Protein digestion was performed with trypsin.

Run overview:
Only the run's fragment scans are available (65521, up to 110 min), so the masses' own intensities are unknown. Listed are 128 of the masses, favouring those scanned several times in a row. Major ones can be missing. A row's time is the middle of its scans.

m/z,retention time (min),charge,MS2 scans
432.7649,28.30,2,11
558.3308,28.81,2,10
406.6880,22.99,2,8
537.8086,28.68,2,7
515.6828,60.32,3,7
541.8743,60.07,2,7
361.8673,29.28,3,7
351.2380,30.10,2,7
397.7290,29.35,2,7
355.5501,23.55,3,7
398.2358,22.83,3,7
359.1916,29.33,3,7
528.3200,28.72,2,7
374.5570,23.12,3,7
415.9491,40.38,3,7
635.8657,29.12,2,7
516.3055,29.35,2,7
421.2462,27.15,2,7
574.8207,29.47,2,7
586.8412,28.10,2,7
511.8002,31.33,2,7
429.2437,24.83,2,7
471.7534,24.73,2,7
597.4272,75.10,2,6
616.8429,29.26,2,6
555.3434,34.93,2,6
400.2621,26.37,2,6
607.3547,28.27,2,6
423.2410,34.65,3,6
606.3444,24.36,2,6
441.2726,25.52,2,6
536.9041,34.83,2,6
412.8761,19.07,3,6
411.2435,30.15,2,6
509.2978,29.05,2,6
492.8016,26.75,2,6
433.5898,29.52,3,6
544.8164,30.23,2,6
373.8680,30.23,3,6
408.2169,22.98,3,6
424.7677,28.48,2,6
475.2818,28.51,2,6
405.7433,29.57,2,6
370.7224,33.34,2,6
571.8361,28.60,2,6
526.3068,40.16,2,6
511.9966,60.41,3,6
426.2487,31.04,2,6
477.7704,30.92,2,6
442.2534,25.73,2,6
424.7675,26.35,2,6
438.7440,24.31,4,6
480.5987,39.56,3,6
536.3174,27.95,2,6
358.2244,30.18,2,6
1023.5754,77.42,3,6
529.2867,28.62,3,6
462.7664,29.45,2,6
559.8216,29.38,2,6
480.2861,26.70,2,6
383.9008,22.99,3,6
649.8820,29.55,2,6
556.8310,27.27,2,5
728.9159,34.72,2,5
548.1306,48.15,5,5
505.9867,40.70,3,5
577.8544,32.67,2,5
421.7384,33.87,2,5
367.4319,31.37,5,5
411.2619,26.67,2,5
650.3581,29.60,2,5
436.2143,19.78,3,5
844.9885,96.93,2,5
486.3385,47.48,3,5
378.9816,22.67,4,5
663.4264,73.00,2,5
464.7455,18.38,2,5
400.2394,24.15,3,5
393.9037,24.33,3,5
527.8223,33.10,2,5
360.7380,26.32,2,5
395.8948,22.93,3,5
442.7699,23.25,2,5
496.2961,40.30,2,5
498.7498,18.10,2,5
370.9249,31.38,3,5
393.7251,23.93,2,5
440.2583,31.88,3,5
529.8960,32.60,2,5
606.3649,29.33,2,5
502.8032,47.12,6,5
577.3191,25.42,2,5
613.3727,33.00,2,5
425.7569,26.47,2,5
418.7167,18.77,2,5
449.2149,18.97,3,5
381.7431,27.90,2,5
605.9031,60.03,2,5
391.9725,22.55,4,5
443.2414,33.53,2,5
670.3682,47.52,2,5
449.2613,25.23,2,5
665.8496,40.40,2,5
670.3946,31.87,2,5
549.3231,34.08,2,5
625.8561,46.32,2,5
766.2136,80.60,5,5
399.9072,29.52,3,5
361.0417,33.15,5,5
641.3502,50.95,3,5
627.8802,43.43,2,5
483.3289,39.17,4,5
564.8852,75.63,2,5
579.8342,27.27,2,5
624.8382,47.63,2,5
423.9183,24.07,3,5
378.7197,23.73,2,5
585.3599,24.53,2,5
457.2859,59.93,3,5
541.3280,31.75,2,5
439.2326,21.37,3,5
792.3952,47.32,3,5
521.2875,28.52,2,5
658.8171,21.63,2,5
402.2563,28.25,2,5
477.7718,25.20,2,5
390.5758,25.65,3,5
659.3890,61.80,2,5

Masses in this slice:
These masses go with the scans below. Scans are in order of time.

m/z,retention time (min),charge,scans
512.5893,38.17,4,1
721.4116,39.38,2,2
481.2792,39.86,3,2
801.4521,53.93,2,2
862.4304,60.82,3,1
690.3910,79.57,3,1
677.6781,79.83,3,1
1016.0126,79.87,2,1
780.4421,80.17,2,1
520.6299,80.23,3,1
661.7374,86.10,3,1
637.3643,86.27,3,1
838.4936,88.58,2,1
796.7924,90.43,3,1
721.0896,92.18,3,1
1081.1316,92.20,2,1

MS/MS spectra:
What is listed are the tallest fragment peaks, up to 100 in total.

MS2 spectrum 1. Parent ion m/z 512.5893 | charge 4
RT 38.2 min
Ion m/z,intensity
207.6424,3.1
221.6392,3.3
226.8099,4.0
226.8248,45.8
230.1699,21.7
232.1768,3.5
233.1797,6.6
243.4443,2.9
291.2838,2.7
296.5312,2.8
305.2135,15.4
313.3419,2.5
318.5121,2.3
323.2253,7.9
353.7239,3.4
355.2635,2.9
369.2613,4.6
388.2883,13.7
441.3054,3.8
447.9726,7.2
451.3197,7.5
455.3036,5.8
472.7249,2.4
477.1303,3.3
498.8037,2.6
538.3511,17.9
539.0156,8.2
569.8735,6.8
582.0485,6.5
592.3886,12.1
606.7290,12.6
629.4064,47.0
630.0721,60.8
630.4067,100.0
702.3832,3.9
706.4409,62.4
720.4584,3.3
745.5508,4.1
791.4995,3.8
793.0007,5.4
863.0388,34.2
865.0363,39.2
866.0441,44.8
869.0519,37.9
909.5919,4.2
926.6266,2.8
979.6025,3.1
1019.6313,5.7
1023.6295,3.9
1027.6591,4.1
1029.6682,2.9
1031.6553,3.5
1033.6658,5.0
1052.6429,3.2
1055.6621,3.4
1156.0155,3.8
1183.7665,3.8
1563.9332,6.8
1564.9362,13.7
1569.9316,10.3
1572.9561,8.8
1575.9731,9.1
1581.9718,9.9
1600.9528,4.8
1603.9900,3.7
Call: (tmtpro)-K(tmtpro)TAK(tmtpro)PASK(tmtpro)
Assignment confidence: very likely, 90%
Annotation: 451.3197 (y1); 538.3511 (y2); 706.4409 (y4); 353.7239 (y4(2+)); 569.8735 (y5(2+)); 369.2613 (b1(2+)); 909.5919 (b3); 455.3036 (b3(2+)); 447.9726 (b4(3+)); 305.2135 (whole tag)

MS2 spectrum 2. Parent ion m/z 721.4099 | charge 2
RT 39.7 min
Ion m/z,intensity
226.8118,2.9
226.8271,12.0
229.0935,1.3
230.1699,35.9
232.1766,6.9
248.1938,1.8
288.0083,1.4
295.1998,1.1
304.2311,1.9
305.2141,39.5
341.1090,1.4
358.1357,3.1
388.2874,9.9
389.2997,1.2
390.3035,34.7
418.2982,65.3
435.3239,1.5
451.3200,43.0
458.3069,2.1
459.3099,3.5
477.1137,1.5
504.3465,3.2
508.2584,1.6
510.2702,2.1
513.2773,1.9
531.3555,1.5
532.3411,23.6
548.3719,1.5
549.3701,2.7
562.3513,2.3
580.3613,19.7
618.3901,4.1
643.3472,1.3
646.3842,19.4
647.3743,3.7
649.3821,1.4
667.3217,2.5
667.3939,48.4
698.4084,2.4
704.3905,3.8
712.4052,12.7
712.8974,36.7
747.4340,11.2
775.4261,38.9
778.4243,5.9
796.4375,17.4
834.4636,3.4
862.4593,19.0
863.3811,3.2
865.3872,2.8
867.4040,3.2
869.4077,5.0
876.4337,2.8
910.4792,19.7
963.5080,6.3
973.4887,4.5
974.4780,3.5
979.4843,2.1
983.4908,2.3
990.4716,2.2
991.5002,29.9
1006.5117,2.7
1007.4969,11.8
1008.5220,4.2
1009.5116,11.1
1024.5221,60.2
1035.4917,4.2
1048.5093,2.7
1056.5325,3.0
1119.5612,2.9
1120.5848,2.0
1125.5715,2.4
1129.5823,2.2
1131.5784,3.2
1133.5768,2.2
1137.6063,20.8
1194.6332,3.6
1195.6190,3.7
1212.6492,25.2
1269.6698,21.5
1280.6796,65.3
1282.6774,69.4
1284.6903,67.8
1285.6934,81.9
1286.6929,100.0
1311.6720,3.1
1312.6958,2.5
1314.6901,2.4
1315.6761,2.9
Call: (tmtpro)-INNESEK(tmtpro)
Assignment confidence: near certain, 99%
Annotation: 451.3200 (y1); 580.3613 (y2); 667.3939 (y3); 796.4375 (y4); 910.4792 (y5); 1024.5221 (y6); 418.2982 (b1); 532.3411 (b2); 646.3842 (b3); 775.4261 (b4); 862.4593 (b5); 991.5002 (b6); 562.3513 (y2-18); 649.3821 (y3-18); 778.4243 (y4-18); 1006.5117 (y6-18); 1007.4969 (y6-17); 973.4887 (b6-18); 974.4780 (b6-17); 390.3035 (a1); 504.3465 (a2); 618.3901 (a3); 747.4340 (a4); 834.4636 (a5); 963.5080 (a6); 712.4052 (precursor-18(2+)); 712.8974 (precursor-17(2+)); 229.0935 (internal NN); 358.1357 (internal NNE); 305.2141 (whole tag)

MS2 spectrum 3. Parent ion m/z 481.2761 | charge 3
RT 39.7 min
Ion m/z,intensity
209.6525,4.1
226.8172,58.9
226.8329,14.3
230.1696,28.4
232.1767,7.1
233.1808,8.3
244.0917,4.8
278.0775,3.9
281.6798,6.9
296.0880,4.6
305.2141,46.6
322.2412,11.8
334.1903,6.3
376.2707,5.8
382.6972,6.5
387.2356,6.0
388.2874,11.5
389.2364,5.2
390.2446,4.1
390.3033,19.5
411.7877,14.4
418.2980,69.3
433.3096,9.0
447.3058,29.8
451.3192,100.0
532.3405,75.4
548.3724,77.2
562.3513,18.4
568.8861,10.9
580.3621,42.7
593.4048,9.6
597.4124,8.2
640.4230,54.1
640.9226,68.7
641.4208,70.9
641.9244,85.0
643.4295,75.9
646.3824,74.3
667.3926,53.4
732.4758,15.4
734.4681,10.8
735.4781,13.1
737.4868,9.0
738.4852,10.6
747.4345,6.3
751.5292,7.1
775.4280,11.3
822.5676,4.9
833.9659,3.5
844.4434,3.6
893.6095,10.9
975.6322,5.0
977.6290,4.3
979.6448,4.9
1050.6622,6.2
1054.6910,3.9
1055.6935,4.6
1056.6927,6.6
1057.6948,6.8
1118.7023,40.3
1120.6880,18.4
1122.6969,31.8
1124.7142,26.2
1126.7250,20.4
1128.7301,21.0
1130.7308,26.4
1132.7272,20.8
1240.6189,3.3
The same neutral mass as scan 2, in a different charge state and at about the same time. Recurring here: scan 2's b1, b2, b3, b4, y1, y2 and y3.
Call: (tmtpro)-INNESEK(tmtpro)
Assignment confidence: near certain, 99%
Annotation: 451.3192 (y1); 580.3621 (y2); 667.3926 (y3); 418.2980 (b1); 532.3405 (b2); 646.3824 (b3); 775.4280 (b4); 433.3096 (y1-18); 562.3513 (y2-18); 281.6798 (y2-18(2+)); 844.4434 (b5-18); 390.3033 (a1); 747.4345 (a4); 305.2141 (whole tag)

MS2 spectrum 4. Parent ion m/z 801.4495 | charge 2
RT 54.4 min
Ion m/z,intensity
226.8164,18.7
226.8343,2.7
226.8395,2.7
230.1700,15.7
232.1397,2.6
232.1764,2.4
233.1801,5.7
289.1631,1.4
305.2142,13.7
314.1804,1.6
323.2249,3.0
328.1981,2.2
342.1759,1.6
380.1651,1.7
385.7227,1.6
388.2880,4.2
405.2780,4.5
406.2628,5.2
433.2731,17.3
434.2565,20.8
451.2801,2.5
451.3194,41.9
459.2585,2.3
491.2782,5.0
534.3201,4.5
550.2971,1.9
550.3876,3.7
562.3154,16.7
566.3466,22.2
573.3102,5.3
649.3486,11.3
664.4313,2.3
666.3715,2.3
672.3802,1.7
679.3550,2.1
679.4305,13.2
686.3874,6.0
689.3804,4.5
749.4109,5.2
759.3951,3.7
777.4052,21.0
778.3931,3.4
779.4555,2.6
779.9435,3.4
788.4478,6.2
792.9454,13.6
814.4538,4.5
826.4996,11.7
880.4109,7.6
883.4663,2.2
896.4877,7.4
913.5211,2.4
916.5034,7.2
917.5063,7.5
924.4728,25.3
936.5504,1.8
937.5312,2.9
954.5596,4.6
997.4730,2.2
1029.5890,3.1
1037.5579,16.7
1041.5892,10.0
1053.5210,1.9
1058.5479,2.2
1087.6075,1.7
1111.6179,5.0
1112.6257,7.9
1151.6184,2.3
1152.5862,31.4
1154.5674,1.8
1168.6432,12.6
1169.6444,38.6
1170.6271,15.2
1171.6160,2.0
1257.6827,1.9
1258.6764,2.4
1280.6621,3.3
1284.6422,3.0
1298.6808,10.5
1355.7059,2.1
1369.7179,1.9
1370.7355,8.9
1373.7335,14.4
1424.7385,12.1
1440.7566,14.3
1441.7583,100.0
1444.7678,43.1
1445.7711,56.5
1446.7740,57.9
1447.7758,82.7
Call: (tmtpro)-EGPTVQIGGNIGR
Assignment confidence: very likely, 90%
Annotation: 232.1397 (y2); 573.3102 (y6); 686.3874 (y7); 814.4538 (y8); 913.5211 (y9); 1111.6179 (y11); 1168.6432 (y12); 434.2565 (b1); 491.2782 (b2); 689.3804 (b4); 788.4478 (b5); 916.5034 (b6); 1029.5890 (b7); 1257.6827 (b10); 328.1981 (y3-17); 896.4877 (y9-17); 1151.6184 (y12-17); 406.2628 (a1); 792.9454 (precursor-17(2+)); 305.2142 (whole tag); 917.5063 (b6+i); 1258.6764 (b10+i)

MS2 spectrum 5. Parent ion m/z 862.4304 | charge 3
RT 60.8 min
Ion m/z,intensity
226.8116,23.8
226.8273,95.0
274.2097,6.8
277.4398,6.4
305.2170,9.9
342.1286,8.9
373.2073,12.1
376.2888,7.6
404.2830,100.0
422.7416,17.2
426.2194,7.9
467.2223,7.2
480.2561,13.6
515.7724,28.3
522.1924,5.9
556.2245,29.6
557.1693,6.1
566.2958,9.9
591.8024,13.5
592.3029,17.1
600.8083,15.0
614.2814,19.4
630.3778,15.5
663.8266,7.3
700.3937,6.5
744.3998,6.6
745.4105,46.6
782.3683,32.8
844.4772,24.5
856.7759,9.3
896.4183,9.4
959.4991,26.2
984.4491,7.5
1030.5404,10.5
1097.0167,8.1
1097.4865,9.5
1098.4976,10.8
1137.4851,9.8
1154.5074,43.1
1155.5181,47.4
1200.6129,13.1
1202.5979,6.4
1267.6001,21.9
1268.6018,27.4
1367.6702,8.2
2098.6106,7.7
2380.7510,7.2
Call: (tmtpro)-VPEDVDATSVIGNSNPAGMHNR picked at isotope +1
Assignment confidence: near certain, 99%
Annotation: 426.2194 (y3); 614.2814 (y5); 782.3683 (y7); 896.4183 (y8); 1097.4865 (y10); 1154.5074 (y11); 1267.6001 (y12); 404.2830 (b1); 630.3778 (b3); 745.4105 (b4); 844.4772 (b5); 959.4991 (b6); 1030.5404 (b7); 1137.4851 (y11-17); 1200.6129 (b9-18); 376.2888 (a1); 342.1286 (internal PED); 556.2245 (internal PEDVD); 305.2170 (whole tag); 1098.4976 (y10+i); 1155.5181 (y11+i); 1268.6018 (y12+i)

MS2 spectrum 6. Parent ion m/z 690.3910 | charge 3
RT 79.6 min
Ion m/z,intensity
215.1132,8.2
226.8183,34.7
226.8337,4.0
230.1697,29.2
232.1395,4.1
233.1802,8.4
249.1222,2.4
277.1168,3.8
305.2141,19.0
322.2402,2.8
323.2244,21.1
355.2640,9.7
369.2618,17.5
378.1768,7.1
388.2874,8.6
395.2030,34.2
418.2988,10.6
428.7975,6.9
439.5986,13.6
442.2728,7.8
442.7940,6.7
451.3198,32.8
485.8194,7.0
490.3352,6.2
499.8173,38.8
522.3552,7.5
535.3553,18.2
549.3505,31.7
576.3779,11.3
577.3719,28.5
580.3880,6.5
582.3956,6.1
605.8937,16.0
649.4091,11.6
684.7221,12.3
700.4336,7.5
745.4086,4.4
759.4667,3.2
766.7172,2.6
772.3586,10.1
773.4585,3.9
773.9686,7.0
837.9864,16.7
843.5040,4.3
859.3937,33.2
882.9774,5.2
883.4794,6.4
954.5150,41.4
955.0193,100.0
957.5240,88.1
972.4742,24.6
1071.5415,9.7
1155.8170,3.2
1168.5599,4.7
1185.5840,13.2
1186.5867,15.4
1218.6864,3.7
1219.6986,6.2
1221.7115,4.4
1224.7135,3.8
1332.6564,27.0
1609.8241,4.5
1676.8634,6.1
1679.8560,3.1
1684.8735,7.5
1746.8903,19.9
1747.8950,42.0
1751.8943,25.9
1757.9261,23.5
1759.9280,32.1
Call: (tmtpro)-K(tmtpro)FNVLSTFEYGR
Assignment confidence: near certain, 99%
Annotation: 232.1395 (y2); 395.2030 (y3); 772.3586 (y6); 859.3937 (y7); 972.4742 (y8); 1071.5415 (y9); 1185.5840 (y10); 1332.6564 (y11); 369.2618 (b1(2+)); 442.7940 (b2(2+)); 499.8173 (b3(2+)); 549.3505 (b4(2+)); 605.8937 (b5(2+)); 649.4091 (b6(2+)); 773.4585 (b8(2+)); 837.9864 (b9(2+)); 215.1132 (y2-17); 378.1768 (y3-17); 1168.5599 (y10-17); 684.7221 (precursor-17(3+)); 305.2141 (whole tag); 1186.5867 (y10+i)

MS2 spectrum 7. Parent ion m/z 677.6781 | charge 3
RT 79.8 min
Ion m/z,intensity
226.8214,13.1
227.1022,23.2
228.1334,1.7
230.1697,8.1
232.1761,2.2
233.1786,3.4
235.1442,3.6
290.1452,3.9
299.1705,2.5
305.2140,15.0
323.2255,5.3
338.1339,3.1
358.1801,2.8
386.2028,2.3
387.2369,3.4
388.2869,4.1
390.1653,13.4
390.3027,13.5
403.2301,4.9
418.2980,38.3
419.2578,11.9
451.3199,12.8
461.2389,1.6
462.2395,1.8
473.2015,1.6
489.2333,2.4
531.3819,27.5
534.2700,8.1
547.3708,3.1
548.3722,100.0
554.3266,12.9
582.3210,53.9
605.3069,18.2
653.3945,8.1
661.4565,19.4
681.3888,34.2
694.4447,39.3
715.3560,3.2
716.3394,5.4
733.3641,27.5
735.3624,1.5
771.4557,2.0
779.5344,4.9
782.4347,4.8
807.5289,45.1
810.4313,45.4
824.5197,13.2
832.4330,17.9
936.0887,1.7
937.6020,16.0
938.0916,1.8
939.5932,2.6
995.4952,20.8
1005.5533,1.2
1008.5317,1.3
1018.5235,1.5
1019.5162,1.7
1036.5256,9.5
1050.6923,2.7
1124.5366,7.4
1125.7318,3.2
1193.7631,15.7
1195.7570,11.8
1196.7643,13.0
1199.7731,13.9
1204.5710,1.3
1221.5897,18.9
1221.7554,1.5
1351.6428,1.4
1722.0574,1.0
Call: (tmtpro)-GGYVEPEYVQAMLDR
Assignment confidence: near certain, 99%
Annotation: 290.1452 (y2); 403.2301 (y3); 534.2700 (y4); 605.3069 (y5); 733.3641 (y6); 832.4330 (y7); 995.4952 (y8); 1124.5366 (y9); 1221.5897 (y10); 419.2578 (b2); 582.3210 (b3); 681.3888 (b4); 810.4313 (b5); 1036.5256 (b7); 386.2028 (y3-17); 715.3560 (y6-18); 716.3394 (y6-17); 358.1801 (y6-18(2+)); 1204.5710 (y10-17); 1018.5235 (b7-18); 554.3266 (a3); 653.3945 (a4); 782.4347 (a5); 1008.5317 (a7); 299.1705 (internal VQA); 390.1653 (internal PEY); 489.2333 (internal YVEP); 305.2140 (whole tag)

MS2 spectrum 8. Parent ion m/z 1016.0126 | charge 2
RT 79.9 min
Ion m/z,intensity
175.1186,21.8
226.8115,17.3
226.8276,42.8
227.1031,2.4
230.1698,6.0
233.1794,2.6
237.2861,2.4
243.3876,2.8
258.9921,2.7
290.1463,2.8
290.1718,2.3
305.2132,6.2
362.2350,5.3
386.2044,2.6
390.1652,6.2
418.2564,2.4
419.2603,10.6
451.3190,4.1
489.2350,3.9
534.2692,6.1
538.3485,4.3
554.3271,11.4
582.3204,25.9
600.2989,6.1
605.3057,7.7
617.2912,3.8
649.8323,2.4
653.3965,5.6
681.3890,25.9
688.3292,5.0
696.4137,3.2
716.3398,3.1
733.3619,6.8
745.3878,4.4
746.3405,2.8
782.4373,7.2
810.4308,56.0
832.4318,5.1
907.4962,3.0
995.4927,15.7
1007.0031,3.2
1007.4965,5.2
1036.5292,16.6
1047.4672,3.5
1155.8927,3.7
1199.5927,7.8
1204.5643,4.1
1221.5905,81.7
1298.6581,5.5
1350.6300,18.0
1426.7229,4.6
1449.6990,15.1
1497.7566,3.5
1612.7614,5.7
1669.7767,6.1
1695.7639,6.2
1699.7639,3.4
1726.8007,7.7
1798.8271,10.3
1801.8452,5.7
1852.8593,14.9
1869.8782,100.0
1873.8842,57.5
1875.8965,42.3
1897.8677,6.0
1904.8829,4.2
Same neutral mass as scan 7, at another charge and at about the same time. Shared peaks include scan 7's b7, y2, y4, y5, y6, y7, y8 and y10.
Call: (tmtpro)-GGYVEPEYVQAMLDR
Assignment confidence: near certain, 99%
Annotation: 175.1186 (y1); 290.1463 (y2); 534.2692 (y4); 605.3057 (y5); 733.3619 (y6); 832.4318 (y7); 995.4927 (y8); 1221.5905 (y10); 1350.6300 (y11); 1449.6990 (y12); 1612.7614 (y13); 1669.7767 (y14); 362.2350 (b1); 419.2603 (b2); 582.3204 (b3); 681.3890 (b4); 810.4308 (b5); 1036.5292 (b7); 1199.5927 (b8); 1298.6581 (b9); 1426.7229 (b10); 1497.7566 (b11); 386.2044 (y3-17); 716.3398 (y6-17); 1204.5643 (y10-17); 554.3271 (a3); 653.3965 (a4); 782.4373 (a5); 1007.0031 (precursor-18(2+)); 1007.4965 (precursor-17(2+)); 227.1031 (internal EP); 390.1652 (internal PEY); 489.2350 (internal YVEP); 617.2912 (internal PEYVQ); 688.3292 (internal PEYVQA); 305.2132 (whole tag)

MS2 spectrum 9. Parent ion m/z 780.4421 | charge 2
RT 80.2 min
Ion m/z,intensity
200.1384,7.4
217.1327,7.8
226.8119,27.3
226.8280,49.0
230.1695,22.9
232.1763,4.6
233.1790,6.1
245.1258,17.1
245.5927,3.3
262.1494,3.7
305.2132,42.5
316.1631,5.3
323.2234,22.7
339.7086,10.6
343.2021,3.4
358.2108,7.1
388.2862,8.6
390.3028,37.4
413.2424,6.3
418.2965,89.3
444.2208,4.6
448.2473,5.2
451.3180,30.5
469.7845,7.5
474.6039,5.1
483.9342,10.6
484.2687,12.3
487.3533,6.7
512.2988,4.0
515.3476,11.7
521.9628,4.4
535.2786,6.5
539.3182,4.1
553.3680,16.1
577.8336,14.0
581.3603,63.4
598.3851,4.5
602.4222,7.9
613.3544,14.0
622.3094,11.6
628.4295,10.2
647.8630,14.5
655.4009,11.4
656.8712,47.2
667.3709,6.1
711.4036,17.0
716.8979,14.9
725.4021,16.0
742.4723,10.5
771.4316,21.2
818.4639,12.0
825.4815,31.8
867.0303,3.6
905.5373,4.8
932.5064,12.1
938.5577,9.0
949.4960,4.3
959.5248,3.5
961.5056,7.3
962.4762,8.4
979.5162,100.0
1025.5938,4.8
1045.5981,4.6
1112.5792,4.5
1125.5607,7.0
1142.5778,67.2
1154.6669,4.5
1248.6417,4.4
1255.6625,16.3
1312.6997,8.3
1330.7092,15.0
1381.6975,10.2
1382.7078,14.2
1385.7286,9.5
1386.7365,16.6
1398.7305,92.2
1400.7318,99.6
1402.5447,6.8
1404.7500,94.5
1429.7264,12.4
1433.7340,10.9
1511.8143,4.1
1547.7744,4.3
Call: (tmtpro)-LYPFLSSSVSR
Assignment confidence: near certain, 99%
Annotation: 262.1494 (y2); 448.2473 (y4); 535.2786 (y5); 622.3094 (y6); 979.5162 (y9); 1142.5778 (y10); 418.2965 (b1); 581.3603 (b2); 825.4815 (b4); 938.5577 (b5); 1025.5938 (b6); 245.1258 (y2-17); 343.2021 (y3-18); 961.5056 (y9-18); 962.4762 (y9-17); 1125.5607 (y10-17); 390.3028 (a1); 553.3680 (a2); 771.4316 (precursor-18(2+)); 358.2108 (internal PFL); 305.2132 (whole tag)

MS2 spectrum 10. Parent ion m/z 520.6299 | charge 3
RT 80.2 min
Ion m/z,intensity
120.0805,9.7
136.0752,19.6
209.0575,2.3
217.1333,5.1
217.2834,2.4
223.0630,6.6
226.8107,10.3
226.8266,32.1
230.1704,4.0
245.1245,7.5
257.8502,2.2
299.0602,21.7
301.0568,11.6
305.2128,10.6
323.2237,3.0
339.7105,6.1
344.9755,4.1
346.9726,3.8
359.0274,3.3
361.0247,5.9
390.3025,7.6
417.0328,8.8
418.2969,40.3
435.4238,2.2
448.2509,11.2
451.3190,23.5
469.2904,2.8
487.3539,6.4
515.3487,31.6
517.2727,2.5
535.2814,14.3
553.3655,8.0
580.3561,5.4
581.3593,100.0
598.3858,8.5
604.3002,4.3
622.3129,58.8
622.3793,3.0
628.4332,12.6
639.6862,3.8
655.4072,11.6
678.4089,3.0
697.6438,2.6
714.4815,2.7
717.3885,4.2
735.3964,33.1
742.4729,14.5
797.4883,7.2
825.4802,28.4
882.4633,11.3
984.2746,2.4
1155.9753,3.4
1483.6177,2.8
Same neutral mass as scan 9, at another charge and at about the same time. The peaks in common include scan 9's b1, b2, b4, y4, y5 and y6.
Call: (tmtpro)-LYPFLSSSVSR
Assignment confidence: near certain, 99%
Annotation: 448.2509 (y4); 535.2814 (y5); 622.3129 (y6); 735.3964 (y7); 882.4633 (y8); 418.2969 (b1); 581.3593 (b2); 678.4089 (b3); 825.4802 (b4); 245.1245 (y2-17); 517.2727 (y5-18); 604.3002 (y6-18); 717.3885 (y7-18); 390.3025 (a1); 553.3655 (a2); 797.4883 (a4); 120.0805 (immonium F); 136.0752 (immonium Y); 305.2128 (whole tag)

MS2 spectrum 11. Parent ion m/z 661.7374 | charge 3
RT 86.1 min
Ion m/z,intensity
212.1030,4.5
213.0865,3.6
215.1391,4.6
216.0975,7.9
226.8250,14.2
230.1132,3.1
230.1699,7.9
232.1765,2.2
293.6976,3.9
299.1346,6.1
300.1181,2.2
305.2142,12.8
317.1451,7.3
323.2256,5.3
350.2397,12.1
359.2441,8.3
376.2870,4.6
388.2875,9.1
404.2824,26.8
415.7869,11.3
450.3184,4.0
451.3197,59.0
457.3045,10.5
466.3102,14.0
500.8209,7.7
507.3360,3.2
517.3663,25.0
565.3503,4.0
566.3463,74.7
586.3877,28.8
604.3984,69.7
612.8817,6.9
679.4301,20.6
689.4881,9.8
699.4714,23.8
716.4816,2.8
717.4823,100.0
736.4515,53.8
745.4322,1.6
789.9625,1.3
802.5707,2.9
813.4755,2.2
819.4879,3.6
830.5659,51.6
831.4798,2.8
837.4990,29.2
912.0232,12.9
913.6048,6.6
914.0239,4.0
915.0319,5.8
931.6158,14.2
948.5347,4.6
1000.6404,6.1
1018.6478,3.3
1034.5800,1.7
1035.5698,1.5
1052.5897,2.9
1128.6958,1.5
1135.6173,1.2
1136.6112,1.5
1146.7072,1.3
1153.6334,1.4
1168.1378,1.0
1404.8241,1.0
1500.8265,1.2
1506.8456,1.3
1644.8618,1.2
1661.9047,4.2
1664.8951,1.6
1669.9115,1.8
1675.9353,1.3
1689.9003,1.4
Call: (tmtpro)-VISILTSQTGLDK(tmtpro)
Assignment confidence: near certain, 99%
Annotation: 451.3197 (y1); 566.3463 (y2); 679.4301 (y3); 736.4515 (y4); 837.4990 (y5); 1052.5897 (y7); 1153.6334 (y8); 404.2824 (b1); 517.3663 (b2); 604.3984 (b3); 717.4823 (b4); 830.5659 (b5); 931.6158 (b6); 1018.6478 (b7); 1146.7072 (b8); 819.4879 (y5-18); 948.5347 (y6-17); 1034.5800 (y7-18); 1035.5698 (y7-17); 1135.6173 (y8-18); 1136.6112 (y8-17); 586.3877 (b3-18); 699.4714 (b4-18); 913.6048 (b6-18); 1000.6404 (b7-18); 1128.6958 (b8-18); 376.2870 (a1); 689.4881 (a4); 802.5707 (a5); 212.1030 (internal QT-18); 215.1391 (internal LT); 216.0975 (internal SQ); 230.1132 (internal QT); 299.1346 (internal TSQ-18); 317.1451 (internal TSQ); 305.2142 (whole tag)

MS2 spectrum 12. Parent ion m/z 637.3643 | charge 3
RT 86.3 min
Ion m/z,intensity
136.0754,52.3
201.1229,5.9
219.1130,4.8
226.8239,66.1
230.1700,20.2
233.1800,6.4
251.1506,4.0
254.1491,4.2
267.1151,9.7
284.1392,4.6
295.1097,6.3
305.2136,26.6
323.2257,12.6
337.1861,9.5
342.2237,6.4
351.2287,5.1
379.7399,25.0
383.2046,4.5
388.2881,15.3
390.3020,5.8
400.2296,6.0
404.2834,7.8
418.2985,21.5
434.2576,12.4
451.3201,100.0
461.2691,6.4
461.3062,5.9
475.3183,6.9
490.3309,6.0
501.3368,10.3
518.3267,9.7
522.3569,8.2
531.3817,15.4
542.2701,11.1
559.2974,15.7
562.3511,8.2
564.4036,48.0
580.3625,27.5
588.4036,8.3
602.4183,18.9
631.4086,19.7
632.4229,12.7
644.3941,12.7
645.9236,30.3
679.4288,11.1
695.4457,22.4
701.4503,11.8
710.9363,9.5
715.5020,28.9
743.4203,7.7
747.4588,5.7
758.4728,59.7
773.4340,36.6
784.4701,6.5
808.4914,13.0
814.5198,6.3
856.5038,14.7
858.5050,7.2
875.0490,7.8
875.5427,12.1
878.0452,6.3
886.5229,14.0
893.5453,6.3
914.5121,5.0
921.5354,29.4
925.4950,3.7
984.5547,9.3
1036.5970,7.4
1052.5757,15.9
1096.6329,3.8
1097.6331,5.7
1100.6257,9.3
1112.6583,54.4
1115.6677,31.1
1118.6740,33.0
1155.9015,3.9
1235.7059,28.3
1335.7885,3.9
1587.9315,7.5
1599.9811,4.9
Call: (tmtpro)-PVTVGYMYMLK(tmtpro)
Assignment confidence: near certain, 99%
Annotation: 451.3201 (y1); 564.4036 (y2); 695.4457 (y3); 858.5050 (y4); 501.3368 (b2); 701.4503 (b4); 758.4728 (b5); 921.5354 (b6); 1052.5757 (b7); 893.5453 (a6); 136.0754 (immonium Y); 305.2136 (whole tag)

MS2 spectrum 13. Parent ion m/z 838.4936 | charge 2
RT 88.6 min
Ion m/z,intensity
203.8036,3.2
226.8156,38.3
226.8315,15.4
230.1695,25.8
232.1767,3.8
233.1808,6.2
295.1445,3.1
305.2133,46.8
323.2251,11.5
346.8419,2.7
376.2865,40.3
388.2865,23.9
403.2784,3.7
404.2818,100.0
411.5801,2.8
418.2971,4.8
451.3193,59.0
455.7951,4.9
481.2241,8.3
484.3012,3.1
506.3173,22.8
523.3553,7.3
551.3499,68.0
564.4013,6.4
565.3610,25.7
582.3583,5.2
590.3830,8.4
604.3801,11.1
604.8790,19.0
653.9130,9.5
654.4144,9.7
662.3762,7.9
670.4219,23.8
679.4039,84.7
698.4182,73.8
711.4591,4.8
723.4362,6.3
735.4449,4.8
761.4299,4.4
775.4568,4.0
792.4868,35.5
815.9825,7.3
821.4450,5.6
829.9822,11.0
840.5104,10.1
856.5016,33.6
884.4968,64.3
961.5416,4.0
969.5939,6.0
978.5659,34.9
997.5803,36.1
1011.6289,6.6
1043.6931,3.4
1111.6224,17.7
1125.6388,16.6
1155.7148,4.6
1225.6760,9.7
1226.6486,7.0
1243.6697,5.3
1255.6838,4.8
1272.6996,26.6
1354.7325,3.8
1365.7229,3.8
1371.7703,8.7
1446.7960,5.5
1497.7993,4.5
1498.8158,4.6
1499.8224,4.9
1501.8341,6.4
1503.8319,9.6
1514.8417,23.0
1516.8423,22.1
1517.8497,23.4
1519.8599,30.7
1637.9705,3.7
Call: (tmtpro)-VFFWINNK(tmtpro)
Assignment confidence: near certain, 99%
Annotation: 451.3193 (y1); 565.3610 (y2); 679.4039 (y3); 792.4868 (y4); 978.5659 (y5); 1125.6388 (y6); 1272.6996 (y7); 404.2818 (b1); 551.3499 (b2); 698.4182 (b3); 884.4968 (b4); 997.5803 (b5); 1111.6224 (b6); 1225.6760 (b7); 662.3762 (y3-17); 775.4568 (y4-17); 961.5416 (y5-17); 1255.6838 (y7-17); 376.2865 (a1); 523.3553 (a2); 670.4219 (a3); 856.5016 (a4); 829.9822 (precursor-17(2+)); 295.1445 (internal FF); 481.2241 (internal FFW); 305.2133 (whole tag)

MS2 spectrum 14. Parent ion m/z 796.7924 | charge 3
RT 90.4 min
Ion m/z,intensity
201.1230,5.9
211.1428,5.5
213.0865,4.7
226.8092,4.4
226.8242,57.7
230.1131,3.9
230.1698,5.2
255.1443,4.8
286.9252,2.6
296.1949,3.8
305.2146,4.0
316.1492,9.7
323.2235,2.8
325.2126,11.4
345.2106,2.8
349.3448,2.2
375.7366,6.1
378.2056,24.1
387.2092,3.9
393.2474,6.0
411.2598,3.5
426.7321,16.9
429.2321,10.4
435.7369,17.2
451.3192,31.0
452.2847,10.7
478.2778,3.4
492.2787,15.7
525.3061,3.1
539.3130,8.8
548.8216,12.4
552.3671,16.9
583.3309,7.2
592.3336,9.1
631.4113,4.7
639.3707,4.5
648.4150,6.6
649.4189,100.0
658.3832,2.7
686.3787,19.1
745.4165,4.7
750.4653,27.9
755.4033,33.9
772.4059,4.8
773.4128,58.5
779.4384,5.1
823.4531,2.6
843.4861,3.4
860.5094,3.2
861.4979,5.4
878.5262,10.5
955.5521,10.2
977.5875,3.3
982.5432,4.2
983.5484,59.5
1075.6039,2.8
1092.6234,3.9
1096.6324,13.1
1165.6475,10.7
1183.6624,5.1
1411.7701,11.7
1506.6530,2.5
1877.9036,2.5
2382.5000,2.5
Call: (tmtpro)-FSFSPILSLDVQTPTK(tmtpro)
Assignment confidence: near certain, 99%
Annotation: 451.3192 (y1); 552.3671 (y2); 649.4189 (y3); 325.2126 (y3(2+)); 750.4653 (y4); 375.7366 (y4(2+)); 878.5262 (y5); 977.5875 (y6); 1092.6234 (y7); 452.2847 (b1); 539.3130 (b2); 686.3787 (b3); 773.4128 (b4); 983.5484 (b6); 1096.6324 (b7); 1183.6624 (b8); 1411.7701 (b10); 631.4113 (y3-18); 860.5094 (y5-18); 861.4979 (y5-17); 843.4861 (y13-17(2+)); 755.4033 (b4-18); 1165.6475 (b8-18); 658.3832 (a3); 745.4165 (a4); 955.5521 (a6); 201.1230 (internal LS); 211.1428 (internal PI); 230.1131 (internal QT); 316.1492 (internal SLD); 411.2598 (internal SPIL); 429.2321 (internal LSLD); 639.3707 (internal PILSLD); 305.2146 (whole tag)

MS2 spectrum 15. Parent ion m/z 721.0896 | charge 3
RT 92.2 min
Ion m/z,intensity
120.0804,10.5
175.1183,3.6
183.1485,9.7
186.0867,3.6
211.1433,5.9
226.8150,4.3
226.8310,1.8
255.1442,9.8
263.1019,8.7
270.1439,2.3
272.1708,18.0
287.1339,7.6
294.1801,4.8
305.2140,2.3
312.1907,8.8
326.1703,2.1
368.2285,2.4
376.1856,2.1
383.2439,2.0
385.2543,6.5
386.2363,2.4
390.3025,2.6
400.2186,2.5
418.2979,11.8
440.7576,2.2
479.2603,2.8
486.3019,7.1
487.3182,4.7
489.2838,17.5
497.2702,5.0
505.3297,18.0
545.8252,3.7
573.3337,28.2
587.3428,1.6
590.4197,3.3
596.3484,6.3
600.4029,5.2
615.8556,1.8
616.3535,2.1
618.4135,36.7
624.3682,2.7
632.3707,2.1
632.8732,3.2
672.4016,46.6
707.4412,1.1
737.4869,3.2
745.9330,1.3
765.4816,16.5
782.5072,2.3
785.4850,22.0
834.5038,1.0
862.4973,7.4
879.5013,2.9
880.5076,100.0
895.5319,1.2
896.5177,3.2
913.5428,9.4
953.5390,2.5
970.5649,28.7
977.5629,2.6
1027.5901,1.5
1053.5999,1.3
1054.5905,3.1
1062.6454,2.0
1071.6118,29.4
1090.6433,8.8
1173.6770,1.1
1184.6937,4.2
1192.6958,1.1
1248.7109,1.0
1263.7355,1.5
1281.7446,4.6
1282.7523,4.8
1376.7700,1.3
Call: (tmtpro)-LSLFDPLTGQIVSTIPR
Assignment confidence: near certain, 99%
Annotation: 175.1183 (y1); 272.1708 (y2); 385.2543 (y3); 486.3019 (y4); 573.3337 (y5); 672.4016 (y6); 785.4850 (y7); 913.5428 (y8); 970.5649 (y9); 1071.6118 (y10); 1184.6937 (y11); 1281.7446 (y12); 418.2979 (b1); 505.3297 (b2); 618.4135 (b3); 765.4816 (b4); 880.5076 (b5); 977.5629 (b6); 1090.6433 (b7); 1248.7109 (b9); 1376.7700 (b10); 255.1442 (y2-17); 368.2285 (y3-17); 895.5319 (y8-18); 896.5177 (y8-17); 953.5390 (y9-17); 1053.5999 (y10-18); 1054.5905 (y10-17); 1263.7355 (y12-18); 632.3707 (y12-18(2+)); 487.3182 (b2-18); 600.4029 (b3-18); 862.4973 (b5-18); 1173.6770 (b8-18); 390.3025 (a1); 590.4197 (a3); 737.4869 (a4); 1062.6454 (a7); 183.1485 (internal PL-28); 186.0867 (internal GQ); 211.1433 (internal PL); 263.1019 (internal FD); 287.1339 (internal TGQ); 294.1801 (internal PLT-18); 312.1907 (internal PLT); 326.1703 (internal DPL); 376.1856 (internal LFD); 400.2186 (internal LTGQ); 497.2702 (internal PLTGQ); 120.0804 (immonium F); 305.2140 (whole tag); 632.8732 (y12-18(2+)+i); 1282.7523 (y12+i)

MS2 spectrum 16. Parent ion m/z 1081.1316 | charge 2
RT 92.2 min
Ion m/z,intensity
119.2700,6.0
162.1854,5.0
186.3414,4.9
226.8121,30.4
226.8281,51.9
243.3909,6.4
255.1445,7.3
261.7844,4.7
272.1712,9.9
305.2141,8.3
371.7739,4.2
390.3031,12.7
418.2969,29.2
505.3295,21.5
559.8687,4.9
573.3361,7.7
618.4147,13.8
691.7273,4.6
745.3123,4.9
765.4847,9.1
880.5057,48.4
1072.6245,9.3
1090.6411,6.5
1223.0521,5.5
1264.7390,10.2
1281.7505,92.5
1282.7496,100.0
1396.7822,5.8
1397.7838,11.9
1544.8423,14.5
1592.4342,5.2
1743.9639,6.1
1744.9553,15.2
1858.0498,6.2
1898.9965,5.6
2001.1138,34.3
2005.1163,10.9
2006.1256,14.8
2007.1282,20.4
The same neutral mass as scan 15, in a different charge state and at about the same time. Recurring here: that scan's b2, b3, b4, b5, b7, y2, y5 and y12.
Call: (tmtpro)-LSLFDPLTGQIVSTIPR
Assignment confidence: near certain, 99%
Annotation: 272.1712 (y2); 573.3361 (y5); 1281.7505 (y12); 1396.7822 (y13); 1743.9639 (y16); 418.2969 (b1); 505.3295 (b2); 618.4147 (b3); 765.4847 (b4); 880.5057 (b5); 1090.6411 (b7); 255.1445 (y2-17); 1264.7390 (y12-17); 390.3031 (a1); 1072.6245 (precursor-17(2+)); 305.2141 (whole tag); 1282.7496 (y12+i)

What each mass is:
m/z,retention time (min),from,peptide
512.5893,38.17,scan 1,(tmtpro)-K(tmtpro)TAK(tmtpro)PASK(tmtpro)
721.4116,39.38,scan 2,(tmtpro)-INNESEK(tmtpro)
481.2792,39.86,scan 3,(tmtpro)-INNESEK(tmtpro)
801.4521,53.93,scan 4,(tmtpro)-EGPTVQIGGNIGR
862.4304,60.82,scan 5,(tmtpro)-VPEDVDATSVIGNSNPAGMHNR picked at isotope +1
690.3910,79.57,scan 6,(tmtpro)-K(tmtpro)FNVLSTFEYGR
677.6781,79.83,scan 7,(tmtpro)-GGYVEPEYVQAMLDR
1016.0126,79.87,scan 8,(tmtpro)-GGYVEPEYVQAMLDR
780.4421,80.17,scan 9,(tmtpro)-LYPFLSSSVSR
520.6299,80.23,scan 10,(tmtpro)-LYPFLSSSVSR
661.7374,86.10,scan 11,(tmtpro)-VISILTSQTGLDK(tmtpro)
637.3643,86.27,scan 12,(tmtpro)-PVTVGYMYMLK(tmtpro)
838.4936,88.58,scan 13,(tmtpro)-VFFWINNK(tmtpro)
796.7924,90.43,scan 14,(tmtpro)-FSFSPILSLDVQTPTK(tmtpro)
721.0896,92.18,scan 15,(tmtpro)-LSLFDPLTGQIVSTIPR
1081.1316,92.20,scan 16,(tmtpro)-LSLFDPLTGQIVSTIPR